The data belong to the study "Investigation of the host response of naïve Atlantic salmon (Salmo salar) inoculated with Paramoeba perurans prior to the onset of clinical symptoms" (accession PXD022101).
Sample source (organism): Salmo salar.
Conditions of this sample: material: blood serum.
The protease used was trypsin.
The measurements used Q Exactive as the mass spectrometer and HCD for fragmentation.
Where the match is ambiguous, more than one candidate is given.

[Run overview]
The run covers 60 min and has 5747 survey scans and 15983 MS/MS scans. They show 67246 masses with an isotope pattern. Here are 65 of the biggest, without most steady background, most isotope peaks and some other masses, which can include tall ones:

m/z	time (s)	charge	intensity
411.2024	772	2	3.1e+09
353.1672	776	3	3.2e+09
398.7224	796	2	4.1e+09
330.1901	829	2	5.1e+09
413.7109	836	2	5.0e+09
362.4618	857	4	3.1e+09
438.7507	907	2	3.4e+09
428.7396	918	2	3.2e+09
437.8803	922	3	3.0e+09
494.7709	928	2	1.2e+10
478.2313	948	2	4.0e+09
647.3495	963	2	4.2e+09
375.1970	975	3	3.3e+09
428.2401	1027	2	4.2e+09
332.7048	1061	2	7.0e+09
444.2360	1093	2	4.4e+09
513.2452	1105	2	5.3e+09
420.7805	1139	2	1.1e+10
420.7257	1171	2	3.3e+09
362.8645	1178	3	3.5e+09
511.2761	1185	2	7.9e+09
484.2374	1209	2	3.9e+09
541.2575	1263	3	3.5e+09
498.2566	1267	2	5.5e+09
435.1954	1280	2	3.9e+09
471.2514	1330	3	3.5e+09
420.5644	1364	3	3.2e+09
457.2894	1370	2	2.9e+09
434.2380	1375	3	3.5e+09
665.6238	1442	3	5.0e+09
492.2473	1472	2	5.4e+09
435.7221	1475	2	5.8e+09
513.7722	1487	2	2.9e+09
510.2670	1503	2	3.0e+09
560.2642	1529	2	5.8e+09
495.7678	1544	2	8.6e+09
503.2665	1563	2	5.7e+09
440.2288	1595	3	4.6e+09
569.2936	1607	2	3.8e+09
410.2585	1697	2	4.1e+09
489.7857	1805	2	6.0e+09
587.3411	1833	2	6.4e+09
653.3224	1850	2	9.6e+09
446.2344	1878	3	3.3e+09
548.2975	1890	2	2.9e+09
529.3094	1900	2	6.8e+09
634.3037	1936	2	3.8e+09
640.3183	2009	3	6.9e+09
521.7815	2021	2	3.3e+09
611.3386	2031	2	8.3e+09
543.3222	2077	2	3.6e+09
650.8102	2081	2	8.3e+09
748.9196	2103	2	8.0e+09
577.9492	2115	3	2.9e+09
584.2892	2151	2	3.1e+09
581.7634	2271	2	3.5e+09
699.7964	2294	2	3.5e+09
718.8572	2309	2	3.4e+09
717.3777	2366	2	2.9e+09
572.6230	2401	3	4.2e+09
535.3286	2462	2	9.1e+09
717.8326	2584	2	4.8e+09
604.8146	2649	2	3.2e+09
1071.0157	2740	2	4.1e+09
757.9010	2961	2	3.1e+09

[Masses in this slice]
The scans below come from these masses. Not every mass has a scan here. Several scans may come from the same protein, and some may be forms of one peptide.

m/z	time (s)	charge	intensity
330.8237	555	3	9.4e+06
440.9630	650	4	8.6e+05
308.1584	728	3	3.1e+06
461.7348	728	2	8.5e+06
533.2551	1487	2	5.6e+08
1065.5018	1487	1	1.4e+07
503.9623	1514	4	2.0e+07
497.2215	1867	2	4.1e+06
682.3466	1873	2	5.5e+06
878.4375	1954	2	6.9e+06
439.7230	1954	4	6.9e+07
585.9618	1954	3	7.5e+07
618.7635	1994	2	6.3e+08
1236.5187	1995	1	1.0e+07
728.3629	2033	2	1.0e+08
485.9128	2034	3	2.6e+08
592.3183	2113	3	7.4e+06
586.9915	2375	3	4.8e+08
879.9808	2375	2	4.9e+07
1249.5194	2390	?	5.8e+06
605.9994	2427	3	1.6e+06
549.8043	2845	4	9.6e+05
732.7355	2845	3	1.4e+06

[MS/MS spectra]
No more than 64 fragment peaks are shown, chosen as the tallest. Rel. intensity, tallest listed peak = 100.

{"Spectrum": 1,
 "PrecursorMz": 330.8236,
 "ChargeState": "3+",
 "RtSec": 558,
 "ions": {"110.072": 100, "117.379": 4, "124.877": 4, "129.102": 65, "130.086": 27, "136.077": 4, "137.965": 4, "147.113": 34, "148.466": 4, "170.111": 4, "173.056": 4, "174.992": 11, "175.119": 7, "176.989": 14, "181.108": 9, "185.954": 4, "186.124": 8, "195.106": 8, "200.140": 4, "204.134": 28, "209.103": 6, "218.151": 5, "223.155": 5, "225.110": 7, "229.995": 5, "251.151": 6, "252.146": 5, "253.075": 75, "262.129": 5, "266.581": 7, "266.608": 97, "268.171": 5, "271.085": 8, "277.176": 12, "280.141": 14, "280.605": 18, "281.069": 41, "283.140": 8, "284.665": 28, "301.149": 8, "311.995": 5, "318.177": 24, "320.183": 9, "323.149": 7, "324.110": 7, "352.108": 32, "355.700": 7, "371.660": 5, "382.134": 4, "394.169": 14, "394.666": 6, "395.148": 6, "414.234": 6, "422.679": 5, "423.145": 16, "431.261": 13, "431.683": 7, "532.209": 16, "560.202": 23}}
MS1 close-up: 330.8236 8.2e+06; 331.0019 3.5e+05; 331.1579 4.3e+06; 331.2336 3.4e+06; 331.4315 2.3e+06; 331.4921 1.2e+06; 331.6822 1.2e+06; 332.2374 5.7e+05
Proposed sequence: C[Pyro-carbamidomethyl]HAAHLNGK, probability 75%
Fragment matches:
110.072,immonium H
129.102,y1-18
130.086,y1-17
147.113,y1
181.108,HA-28 internal
186.124,y2-18
204.134,y2
209.103,HA internal
223.155,HL-28 internal
251.151,HL internal
253.075,a2
280.141,HAA internal
280.605,b5(2+)
281.069,b2
284.665,y5(2+)
301.149,y3-17
318.177,y3
320.183,y6(2+)
324.110,a3
352.108,b3
355.700,y7(2+)
394.169,b7(2+)
395.148,a4
414.234,y4-17
422.679,b8(2+)
423.145,b4
431.261,y4
532.209,a5
560.202,b5

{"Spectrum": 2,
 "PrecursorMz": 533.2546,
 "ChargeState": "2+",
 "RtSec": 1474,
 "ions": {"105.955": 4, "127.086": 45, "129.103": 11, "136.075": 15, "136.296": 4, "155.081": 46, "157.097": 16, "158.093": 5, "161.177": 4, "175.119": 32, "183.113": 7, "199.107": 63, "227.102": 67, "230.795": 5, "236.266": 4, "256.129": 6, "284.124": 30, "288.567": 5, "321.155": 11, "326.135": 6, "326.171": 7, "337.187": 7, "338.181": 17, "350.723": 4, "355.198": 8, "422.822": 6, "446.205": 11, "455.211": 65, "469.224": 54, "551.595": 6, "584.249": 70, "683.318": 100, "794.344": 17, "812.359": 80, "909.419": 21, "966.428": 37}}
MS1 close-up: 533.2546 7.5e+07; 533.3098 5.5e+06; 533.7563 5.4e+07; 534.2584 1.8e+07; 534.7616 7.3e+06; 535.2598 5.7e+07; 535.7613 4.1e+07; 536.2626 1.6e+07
Proposed sequence: VGPEVDMYR, probability 99%
Fragment matches:
127.086,GP-28 internal
129.103,a2
136.075,immonium Y
155.081,GP internal
157.097,b2
158.093,y1-17
175.119,y1
199.107,PE-28 internal
227.102,PE internal
284.124,GPE internal
321.155,y2-17
326.171,PEV internal
338.181,y2
446.205,y7-18(2+)
455.211,y7(2+)
469.224,y3
584.249,y4
683.318,y5
794.344,y6-18
812.359,y6
909.419,y7
966.428,y8

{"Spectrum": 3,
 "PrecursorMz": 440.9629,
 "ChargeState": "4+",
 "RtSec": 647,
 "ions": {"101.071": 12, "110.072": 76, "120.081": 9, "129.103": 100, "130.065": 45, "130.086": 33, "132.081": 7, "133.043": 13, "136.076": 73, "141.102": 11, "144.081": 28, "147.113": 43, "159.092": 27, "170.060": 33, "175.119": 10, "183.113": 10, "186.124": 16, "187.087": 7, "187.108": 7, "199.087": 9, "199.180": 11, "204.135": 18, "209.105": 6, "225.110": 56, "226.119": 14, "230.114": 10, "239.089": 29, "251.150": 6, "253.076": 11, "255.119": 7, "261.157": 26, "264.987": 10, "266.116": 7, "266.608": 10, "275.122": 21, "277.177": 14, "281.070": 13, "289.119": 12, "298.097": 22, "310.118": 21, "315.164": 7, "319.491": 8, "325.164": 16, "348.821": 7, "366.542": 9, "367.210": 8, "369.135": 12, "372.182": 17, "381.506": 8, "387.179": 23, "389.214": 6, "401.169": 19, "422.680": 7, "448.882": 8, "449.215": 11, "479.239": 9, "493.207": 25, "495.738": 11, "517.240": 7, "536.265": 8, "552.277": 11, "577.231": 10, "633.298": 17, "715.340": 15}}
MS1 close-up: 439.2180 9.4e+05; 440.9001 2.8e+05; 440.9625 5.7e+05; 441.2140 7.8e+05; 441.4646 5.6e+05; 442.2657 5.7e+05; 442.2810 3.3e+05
Proposed sequence: C[Carbamidomethyl]HAAHLNGK[Carbamidomethyl]YYQGGK, probability 70%
Fragment matches:
101.071,immonium Q
110.072,immonium H
129.103,y1-18
130.086,y1-17
133.043,a1
136.076,immonium Y
147.113,y1
186.124,y2-18
187.108,y2-17
204.135,y2
261.157,y3
289.119,b5(2+)
298.097,b2
369.135,b3
389.214,y4
422.680,b8-17(2+)
479.239,y8(2+)
536.265,y9(2+)
552.277,y5
577.231,b5
715.340,y6

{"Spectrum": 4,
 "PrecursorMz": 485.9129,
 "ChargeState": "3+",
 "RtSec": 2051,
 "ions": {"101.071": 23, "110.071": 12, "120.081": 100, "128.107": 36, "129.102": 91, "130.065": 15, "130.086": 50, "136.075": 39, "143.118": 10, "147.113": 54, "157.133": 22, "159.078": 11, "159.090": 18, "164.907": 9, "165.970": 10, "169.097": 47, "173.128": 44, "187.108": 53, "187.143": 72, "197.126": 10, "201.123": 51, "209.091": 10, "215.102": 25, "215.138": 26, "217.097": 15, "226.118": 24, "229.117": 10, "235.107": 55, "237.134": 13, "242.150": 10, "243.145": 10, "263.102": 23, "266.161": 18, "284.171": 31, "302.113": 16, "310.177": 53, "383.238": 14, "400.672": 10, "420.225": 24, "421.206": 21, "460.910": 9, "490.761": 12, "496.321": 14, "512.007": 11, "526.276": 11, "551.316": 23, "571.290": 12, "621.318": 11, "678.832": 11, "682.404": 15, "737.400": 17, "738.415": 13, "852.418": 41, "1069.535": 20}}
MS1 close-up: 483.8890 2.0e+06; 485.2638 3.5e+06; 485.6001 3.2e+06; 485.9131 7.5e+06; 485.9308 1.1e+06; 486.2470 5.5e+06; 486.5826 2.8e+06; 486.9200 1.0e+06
Proposed sequence: VDFNKDWIQYK, probability 99%
Fragment matches:
101.071,immonium Q
120.081,immonium F
129.102,y1-18
130.086,y1-17
136.075,immonium Y
147.113,y1
159.090,immonium W
187.108,a2
215.102,b2
310.177,y2
420.225,y3-18
421.206,y3-17
490.761,y7(2+)
551.316,y4
621.318,y9(2+)
678.832,y10(2+)
737.400,y5
852.418,y6

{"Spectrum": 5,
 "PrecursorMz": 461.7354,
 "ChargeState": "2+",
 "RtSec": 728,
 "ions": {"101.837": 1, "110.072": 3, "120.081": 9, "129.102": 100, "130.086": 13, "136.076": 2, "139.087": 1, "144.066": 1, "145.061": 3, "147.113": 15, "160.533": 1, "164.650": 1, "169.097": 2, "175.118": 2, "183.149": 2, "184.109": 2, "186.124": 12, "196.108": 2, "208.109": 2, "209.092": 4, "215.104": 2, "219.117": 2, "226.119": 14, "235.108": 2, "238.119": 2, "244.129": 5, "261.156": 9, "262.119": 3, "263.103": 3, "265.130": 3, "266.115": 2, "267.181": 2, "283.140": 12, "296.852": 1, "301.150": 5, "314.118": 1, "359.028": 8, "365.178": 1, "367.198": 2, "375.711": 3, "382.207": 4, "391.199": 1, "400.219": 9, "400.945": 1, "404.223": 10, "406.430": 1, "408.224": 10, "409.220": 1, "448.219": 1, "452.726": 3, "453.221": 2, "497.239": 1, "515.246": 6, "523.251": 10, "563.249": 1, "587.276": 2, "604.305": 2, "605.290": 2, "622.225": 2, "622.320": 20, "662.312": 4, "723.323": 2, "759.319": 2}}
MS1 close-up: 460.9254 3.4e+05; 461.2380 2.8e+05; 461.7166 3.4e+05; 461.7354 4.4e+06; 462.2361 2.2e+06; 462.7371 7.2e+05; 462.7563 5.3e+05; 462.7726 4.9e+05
Proposed sequence: DGKVDFNK, probability 99%
Fragment matches:
120.081,immonium F
129.102,y1-18
130.086,y1-17
145.061,a2
147.113,y1
186.124,GK internal
215.104,VD internal
235.108,DF-28 internal
244.129,y2-17
261.156,y2
262.119,FN internal
263.103,DF internal
283.140,b3-18
301.150,b3
367.198,y6-17(2+)
375.711,y6(2+)
382.207,b4-18
391.199,y3-17
400.219,b4
404.223,y7(2+)
408.224,y3
452.726,prec-18(2+)
453.221,prec-17(2+)
497.239,b5-18
515.246,b5
523.251,y4
604.305,y5-18
605.290,y5-17
622.320,y5
662.312,b6

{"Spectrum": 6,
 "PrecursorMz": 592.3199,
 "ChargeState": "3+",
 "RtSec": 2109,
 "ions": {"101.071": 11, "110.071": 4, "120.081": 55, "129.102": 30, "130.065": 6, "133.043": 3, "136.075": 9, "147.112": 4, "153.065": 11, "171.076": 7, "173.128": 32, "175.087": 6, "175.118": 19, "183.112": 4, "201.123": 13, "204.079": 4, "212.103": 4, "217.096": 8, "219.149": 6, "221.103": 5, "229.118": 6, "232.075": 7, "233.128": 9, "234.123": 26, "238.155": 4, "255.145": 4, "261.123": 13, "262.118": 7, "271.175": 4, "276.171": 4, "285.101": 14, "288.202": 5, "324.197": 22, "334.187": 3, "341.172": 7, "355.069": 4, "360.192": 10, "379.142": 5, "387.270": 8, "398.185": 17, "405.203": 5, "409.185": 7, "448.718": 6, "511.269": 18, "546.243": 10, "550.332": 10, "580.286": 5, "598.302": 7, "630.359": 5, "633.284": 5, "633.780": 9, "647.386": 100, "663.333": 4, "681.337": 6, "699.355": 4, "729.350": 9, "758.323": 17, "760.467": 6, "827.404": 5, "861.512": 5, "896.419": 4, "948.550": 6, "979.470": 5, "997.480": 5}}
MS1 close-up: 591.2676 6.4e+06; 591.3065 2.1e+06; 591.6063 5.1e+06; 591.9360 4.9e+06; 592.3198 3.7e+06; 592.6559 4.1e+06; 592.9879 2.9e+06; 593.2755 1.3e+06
Proposed sequence: M[Oxidation]HLLSTQSTIPYVLR, probability 99%
Fragment matches:
101.071,immonium Q
110.071,immonium H
136.075,immonium Y
173.128,LS-28 internal
175.118,y1
183.112,LS-18 internal
201.123,LS internal
221.103,b2-64
233.128,PY-28 internal
261.123,PY internal
271.175,y2-17
285.101,b2
288.202,y2
324.197,y5(2+)
334.187,b3-64
341.172,b6-18(2+)
360.192,PYV internal
387.270,y3
398.185,b3
405.203,b7-18(2+)
448.718,b8-18(2+)
511.269,b4
550.332,y4
580.286,b5-18
598.302,b5
630.359,y5-17
647.386,y5
681.337,b6-18
699.355,b6
760.467,y6
827.404,b7
861.512,y7
896.419,b8-18
948.550,y8
997.480,b9-18

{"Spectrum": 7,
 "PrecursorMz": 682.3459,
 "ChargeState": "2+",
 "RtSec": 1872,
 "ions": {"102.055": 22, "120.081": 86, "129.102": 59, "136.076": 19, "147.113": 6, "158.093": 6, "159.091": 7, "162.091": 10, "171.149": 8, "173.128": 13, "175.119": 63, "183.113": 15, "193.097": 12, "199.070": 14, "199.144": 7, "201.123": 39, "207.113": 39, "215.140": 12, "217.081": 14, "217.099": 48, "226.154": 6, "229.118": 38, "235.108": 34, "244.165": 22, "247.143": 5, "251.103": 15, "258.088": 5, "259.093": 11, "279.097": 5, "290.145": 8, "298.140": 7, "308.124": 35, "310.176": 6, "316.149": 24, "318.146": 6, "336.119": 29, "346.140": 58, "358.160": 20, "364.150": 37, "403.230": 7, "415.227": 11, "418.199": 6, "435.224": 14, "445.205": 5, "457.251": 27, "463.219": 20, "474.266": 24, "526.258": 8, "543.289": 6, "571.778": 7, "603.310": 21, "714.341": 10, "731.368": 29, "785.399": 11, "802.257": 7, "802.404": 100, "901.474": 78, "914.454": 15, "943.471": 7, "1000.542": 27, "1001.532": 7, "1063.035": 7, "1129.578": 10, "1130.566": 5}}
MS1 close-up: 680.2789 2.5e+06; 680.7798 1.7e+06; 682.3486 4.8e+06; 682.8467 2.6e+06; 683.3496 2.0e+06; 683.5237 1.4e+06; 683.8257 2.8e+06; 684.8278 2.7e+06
Proposed sequence: FSEVVAQEALDR, probability 99%
Fragment matches:
102.055,immonium E
120.081,immonium F
158.093,y1-17
171.149,VV-28 internal
175.119,y1
199.070,SE-18 internal
199.144,VV internal
201.123,EV-28 internal
207.113,a2
217.081,SE internal
217.099,b2-18
229.118,EV internal
235.108,b2
290.145,y2
298.140,SEV-18 internal
316.149,SEV internal
346.140,b3-18
364.150,b3
403.230,y3
435.224,a4
445.205,b4-18
463.219,b4
474.266,y4
603.310,y5
714.341,y6-17
731.368,y6
802.404,y7
901.474,y8
1000.542,y9
1129.578,y10

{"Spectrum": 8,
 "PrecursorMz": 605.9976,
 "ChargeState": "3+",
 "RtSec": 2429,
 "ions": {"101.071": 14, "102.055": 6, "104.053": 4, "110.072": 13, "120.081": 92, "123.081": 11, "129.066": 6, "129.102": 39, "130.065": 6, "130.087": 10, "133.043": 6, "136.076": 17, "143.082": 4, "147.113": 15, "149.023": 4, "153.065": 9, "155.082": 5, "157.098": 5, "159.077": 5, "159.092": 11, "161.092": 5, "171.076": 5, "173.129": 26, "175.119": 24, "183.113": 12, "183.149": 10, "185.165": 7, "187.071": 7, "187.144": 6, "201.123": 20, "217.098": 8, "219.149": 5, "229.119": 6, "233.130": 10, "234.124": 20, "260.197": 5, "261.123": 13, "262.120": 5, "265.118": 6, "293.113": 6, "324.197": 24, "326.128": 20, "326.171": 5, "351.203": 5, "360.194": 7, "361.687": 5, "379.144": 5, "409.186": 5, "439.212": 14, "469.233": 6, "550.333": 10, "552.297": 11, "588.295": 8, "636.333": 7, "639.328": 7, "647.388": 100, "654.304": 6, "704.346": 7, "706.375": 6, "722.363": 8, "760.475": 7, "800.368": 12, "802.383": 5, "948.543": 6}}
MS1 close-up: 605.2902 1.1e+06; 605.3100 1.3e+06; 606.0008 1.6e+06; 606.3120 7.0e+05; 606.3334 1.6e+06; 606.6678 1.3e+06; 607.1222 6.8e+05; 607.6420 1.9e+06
Relative to scan 6, the neutral mass is about 41.03 Da heavier. Shared peaks include that scan's y1, y4, y5, y5(2+), y6 and y8. Shifted by that mass: that scan's b2 to 326.128, b3 to 439.212, b4 to 552.297, b5 to 639.328.
Proposed sequence: MH[Carbamidomethyl]LLSTQSTIPYVLR, probability 50% or [Carbamidomethyl]-MHLLSTQSTIPYVLR, probability 20%
Localization is not certain.
Fragment matches under the best match:
101.071,immonium Q
104.053,immonium M
110.072,immonium H
136.076,immonium Y
175.119,y1
324.197,y5(2+)
326.128,b2
360.194,PYV internal
361.687,b6-18(2+)
439.212,b3
469.233,b8-18(2+)
550.333,y4
552.297,b4
639.328,b5
647.388,y5
722.363,b6-18
760.475,y6
948.543,y8

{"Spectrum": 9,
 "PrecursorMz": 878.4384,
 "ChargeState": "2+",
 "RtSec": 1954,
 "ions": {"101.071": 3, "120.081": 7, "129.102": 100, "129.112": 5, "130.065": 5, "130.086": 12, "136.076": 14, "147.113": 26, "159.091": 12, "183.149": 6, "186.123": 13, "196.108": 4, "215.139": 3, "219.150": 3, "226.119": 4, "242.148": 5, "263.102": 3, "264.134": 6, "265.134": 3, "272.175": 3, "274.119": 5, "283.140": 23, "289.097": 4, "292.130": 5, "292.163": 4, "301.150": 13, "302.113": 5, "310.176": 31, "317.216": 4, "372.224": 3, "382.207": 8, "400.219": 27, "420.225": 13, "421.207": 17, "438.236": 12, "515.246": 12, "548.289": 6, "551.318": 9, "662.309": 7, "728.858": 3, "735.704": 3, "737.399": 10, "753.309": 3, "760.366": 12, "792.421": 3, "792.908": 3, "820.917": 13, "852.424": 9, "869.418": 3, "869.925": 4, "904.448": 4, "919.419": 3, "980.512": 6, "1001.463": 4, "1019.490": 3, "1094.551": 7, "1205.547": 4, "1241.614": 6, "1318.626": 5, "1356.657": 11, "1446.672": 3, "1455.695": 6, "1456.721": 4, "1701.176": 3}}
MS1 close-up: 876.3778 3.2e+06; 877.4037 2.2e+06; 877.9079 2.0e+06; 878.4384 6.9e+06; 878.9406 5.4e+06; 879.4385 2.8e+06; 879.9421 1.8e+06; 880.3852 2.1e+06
Against scan 4, this peptide measures about 300.15 Da heavier. Shared peaks include that scan's y1, y2, y4, y5 and y6. Shifted by that mass: that scan's b2 to 515.246 (b5 here).
Proposed sequence: DGKVDFNKDWIQYK, probability 99%
Fragment matches:
101.071,immonium Q
120.081,immonium F
129.102,y1-18
130.086,y1-17
136.076,immonium Y
147.113,y1
159.091,immonium W
186.123,GK internal
242.148,IQ internal
263.102,DF internal
264.134,QY-28 internal
274.119,DW-28 internal
283.140,b3-18
292.130,QY internal
292.163,y2-18
301.150,b3
302.113,DW internal
310.176,y2
372.224,a4
382.207,b4-18
400.219,b4
420.225,y3-18
421.207,y3-17
438.236,y3
515.246,b5
551.318,y4
662.309,b6
737.399,y5
792.421,y12(2+)
820.917,y13(2+)
852.424,y6
869.418,prec-18(2+)
869.925,prec-17(2+)
904.448,b8
980.512,y7
1001.463,b9-18
1019.490,b9
1094.551,y8
1205.547,b10
1241.614,y9
1318.626,b11
1356.657,y10

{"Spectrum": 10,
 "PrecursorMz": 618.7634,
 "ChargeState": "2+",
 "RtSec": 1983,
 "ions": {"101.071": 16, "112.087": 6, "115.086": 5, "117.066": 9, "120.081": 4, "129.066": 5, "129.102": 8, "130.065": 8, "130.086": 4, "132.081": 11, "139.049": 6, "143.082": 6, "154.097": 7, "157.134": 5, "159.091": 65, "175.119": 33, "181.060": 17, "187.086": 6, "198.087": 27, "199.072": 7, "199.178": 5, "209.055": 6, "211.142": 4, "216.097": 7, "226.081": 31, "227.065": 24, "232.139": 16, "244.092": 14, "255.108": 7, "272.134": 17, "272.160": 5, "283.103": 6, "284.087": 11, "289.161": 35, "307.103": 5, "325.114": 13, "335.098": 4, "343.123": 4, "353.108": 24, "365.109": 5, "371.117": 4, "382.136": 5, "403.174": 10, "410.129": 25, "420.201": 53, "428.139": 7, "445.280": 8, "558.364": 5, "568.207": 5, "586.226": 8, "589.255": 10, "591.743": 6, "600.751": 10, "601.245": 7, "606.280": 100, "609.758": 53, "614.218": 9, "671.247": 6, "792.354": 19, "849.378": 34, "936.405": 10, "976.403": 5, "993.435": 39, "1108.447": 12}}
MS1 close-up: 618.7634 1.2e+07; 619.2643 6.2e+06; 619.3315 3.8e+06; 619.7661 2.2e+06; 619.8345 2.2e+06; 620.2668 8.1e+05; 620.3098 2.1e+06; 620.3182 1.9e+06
Proposed sequence: QDGSGWWMNR, probability 99%
Fragment matches:
101.071,a1
112.087,immonium R-17
159.091,immonium W
175.119,y1
216.097,a2
226.081,b2-18
227.065,b2-17
244.092,b2
272.134,y2-17
283.103,b3-18
284.087,b3-17
289.161,y2
371.117,b4-17
403.174,y3-17
420.201,y3
428.139,b5-17
589.255,y4-17
606.280,y4
609.758,prec-18(2+)
614.218,b6-17
792.354,y5
849.378,y6
936.405,y7
976.403,y8-17
993.435,y8
1108.447,y9

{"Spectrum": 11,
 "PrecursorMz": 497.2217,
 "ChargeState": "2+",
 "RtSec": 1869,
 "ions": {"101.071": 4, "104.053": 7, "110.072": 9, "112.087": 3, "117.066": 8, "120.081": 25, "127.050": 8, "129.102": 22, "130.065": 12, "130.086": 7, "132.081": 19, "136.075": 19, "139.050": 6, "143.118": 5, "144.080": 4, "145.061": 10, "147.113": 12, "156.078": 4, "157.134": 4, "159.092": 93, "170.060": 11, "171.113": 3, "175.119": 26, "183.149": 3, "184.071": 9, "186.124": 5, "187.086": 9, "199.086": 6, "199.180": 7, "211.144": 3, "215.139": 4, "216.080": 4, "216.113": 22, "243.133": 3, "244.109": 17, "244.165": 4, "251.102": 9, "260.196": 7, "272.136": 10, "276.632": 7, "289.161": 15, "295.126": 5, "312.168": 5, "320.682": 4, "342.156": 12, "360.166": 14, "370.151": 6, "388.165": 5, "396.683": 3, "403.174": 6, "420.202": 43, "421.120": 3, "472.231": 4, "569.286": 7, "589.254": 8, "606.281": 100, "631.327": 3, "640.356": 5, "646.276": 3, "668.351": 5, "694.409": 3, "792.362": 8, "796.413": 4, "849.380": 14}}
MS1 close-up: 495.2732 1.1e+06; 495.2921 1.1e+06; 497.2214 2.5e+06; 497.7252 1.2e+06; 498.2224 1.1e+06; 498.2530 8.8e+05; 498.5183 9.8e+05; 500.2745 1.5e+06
Relative to scan 10, the neutral mass is about 243.08 Da lighter. Recurring here: that scan's y1, y2, y3, y4, y5 and y6.
Proposed sequence: GSGWWMNR, probability 99%
Fragment matches:
104.053,immonium M
112.087,immonium R-17
117.066,a2
127.050,b2-18
145.061,b2
159.092,immonium W
175.119,y1
184.071,b3-18
216.113,GW-28 internal
244.109,GW internal
272.136,y2-17
289.161,y2
360.166,a4
370.151,b4-18
388.165,b4
396.683,y5(2+)
403.174,y3-17
420.202,y3
589.254,y4-17
606.281,y4
792.362,y5
849.380,y6

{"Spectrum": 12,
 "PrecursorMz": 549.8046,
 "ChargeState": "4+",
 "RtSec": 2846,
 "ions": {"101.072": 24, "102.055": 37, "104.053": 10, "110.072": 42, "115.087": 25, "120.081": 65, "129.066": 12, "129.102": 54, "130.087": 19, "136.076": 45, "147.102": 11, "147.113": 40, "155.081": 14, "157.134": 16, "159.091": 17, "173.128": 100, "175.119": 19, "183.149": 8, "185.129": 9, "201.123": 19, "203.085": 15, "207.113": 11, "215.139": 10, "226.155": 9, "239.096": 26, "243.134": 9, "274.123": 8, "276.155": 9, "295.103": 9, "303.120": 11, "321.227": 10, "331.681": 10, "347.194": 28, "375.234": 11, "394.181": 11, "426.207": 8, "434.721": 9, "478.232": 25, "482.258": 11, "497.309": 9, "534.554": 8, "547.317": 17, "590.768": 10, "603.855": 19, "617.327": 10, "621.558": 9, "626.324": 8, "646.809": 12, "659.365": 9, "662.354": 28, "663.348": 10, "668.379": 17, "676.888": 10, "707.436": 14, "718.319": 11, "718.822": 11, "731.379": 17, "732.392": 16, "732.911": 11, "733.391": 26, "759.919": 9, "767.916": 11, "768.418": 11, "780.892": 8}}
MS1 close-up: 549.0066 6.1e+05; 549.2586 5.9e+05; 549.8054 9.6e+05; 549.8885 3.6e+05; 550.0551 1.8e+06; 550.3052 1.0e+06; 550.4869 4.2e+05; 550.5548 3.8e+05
Proposed sequence: KPLTGPLKEELEQALAMAEK, probability 99%
Fragment matches:
101.072,immonium Q
102.055,immonium E
104.053,immonium M
129.102,y1-18
130.087,y1-17
147.113,y1
226.155,b2
274.123,AMA internal
276.155,y2
321.227,b3-18
331.681,y6(2+)
347.194,y3
478.232,y4
497.309,b5
547.317,b10(2+)
603.855,b11(2+)
662.354,y6
668.379,b12(2+)
733.391,y7

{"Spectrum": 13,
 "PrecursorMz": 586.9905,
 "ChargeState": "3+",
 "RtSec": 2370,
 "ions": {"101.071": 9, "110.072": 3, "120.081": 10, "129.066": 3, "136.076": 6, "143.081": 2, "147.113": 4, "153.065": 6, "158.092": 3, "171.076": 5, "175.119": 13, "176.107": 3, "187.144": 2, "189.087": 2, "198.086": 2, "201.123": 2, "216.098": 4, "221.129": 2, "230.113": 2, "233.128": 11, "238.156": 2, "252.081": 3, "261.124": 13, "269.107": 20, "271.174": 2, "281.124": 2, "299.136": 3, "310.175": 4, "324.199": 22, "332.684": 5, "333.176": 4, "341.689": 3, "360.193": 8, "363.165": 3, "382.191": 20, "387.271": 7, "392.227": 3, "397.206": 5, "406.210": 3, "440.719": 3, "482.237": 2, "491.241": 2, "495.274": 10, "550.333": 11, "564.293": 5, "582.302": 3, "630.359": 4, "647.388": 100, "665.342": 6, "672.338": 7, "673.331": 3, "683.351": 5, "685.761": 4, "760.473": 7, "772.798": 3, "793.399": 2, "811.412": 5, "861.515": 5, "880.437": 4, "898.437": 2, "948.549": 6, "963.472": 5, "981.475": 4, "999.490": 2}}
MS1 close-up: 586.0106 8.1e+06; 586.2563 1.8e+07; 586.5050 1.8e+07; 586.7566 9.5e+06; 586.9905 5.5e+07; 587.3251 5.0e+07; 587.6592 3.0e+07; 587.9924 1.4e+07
Against scan 6, the neutral mass is about 15.99 Da lighter. Shared peaks include that scan's y1, y3, y4, y5, y5(2+), y6, y7 and y8. Moved by the same mass: scan 6's b2 to 269.107, b3 to 382.191, b4 to 495.274, b5 to 582.302, b6 to 683.351.
Proposed sequence: MHLLSTQSTIPYVLR, probability 99%
Fragment matches:
101.071,immonium Q
110.072,immonium H
136.076,immonium Y
158.092,y1-17
171.076,ST-18 internal
175.119,y1
189.087,ST internal
198.086,QS-18 internal
201.123,LS internal
216.098,QS internal
230.113,TQ internal
233.128,PY-28 internal
261.124,PY internal
269.107,b2
271.174,y2-17
324.199,y5(2+)
333.176,b6-18(2+)
360.193,PYV internal
382.191,b3
387.271,y3
397.206,b7-18(2+)
406.210,b7(2+)
440.719,b8-18(2+)
491.241,b9-18(2+)
495.274,b4
550.333,y4
564.293,b5-18
582.302,b5
630.359,y5-17
647.388,y5
665.342,b6-18
683.351,b6
760.473,y6
793.399,b7-18
811.412,b7
861.515,y7
880.437,b8-18
898.437,b8
948.549,y8
981.475,b9-18
999.490,b9

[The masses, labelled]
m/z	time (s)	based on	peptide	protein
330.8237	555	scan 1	C[Pyro-carbamidomethyl]HAAHLNGK (uncertain)	fgg, if the peptide is right
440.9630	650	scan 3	C[Carbamidomethyl]HAAHLNGK[Carbamidomethyl]YYQGGK (uncertain)	fgg, if the peptide is right
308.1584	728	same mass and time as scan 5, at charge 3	DGKVDFNK	fgg
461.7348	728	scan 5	DGKVDFNK	fgg
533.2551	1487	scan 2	VGPEVDMYR	fgg
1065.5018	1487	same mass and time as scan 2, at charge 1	VGPEVDMYR	fgg
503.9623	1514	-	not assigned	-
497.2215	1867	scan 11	GSGWWMNR	fgg
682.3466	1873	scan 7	FSEVVAQEALDR	CLUS
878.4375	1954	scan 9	DGKVDFNKDWIQYK	fgg
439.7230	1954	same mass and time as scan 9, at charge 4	DGKVDFNKDWIQYK	fgg
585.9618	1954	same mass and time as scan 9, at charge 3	DGKVDFNKDWIQYK	fgg
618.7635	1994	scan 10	QDGSGWWMNR	fgg
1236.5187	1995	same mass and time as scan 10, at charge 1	QDGSGWWMNR	fgg
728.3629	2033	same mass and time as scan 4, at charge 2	VDFNKDWIQYK	fgg
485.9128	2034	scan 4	VDFNKDWIQYK	fgg
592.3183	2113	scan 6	M[Oxidation]HLLSTQSTIPYVLR	fgg
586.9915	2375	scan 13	MHLLSTQSTIPYVLR	fgg
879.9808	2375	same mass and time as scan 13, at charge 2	MHLLSTQSTIPYVLR	fgg
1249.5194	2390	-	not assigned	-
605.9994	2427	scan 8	MH[Carbamidomethyl]LLSTQSTIPYVLR (uncertain)	fgg, if the peptide is right
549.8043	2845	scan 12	KPLTGPLKEELEQALAMAEK	CLUS
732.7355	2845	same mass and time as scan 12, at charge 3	KPLTGPLKEELEQALAMAEK	CLUS

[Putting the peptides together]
- Scans 2, 4, 5, 6, 9, 10, 11 and 13: 7 peptides of Fibrinogen gamma chain (fgg, A0A1S3RF10). These scans cover residues 218-231, 252-266, 286-294 and 348-357 of its 429 residues. Scans 1, 3 and 8 may belong here too.
- Scans 7 and 12: 2 peptides of Clusterin (CLUS, C0H9Y2). These scans cover residues 336-355 and 448-459 of its 468 residues.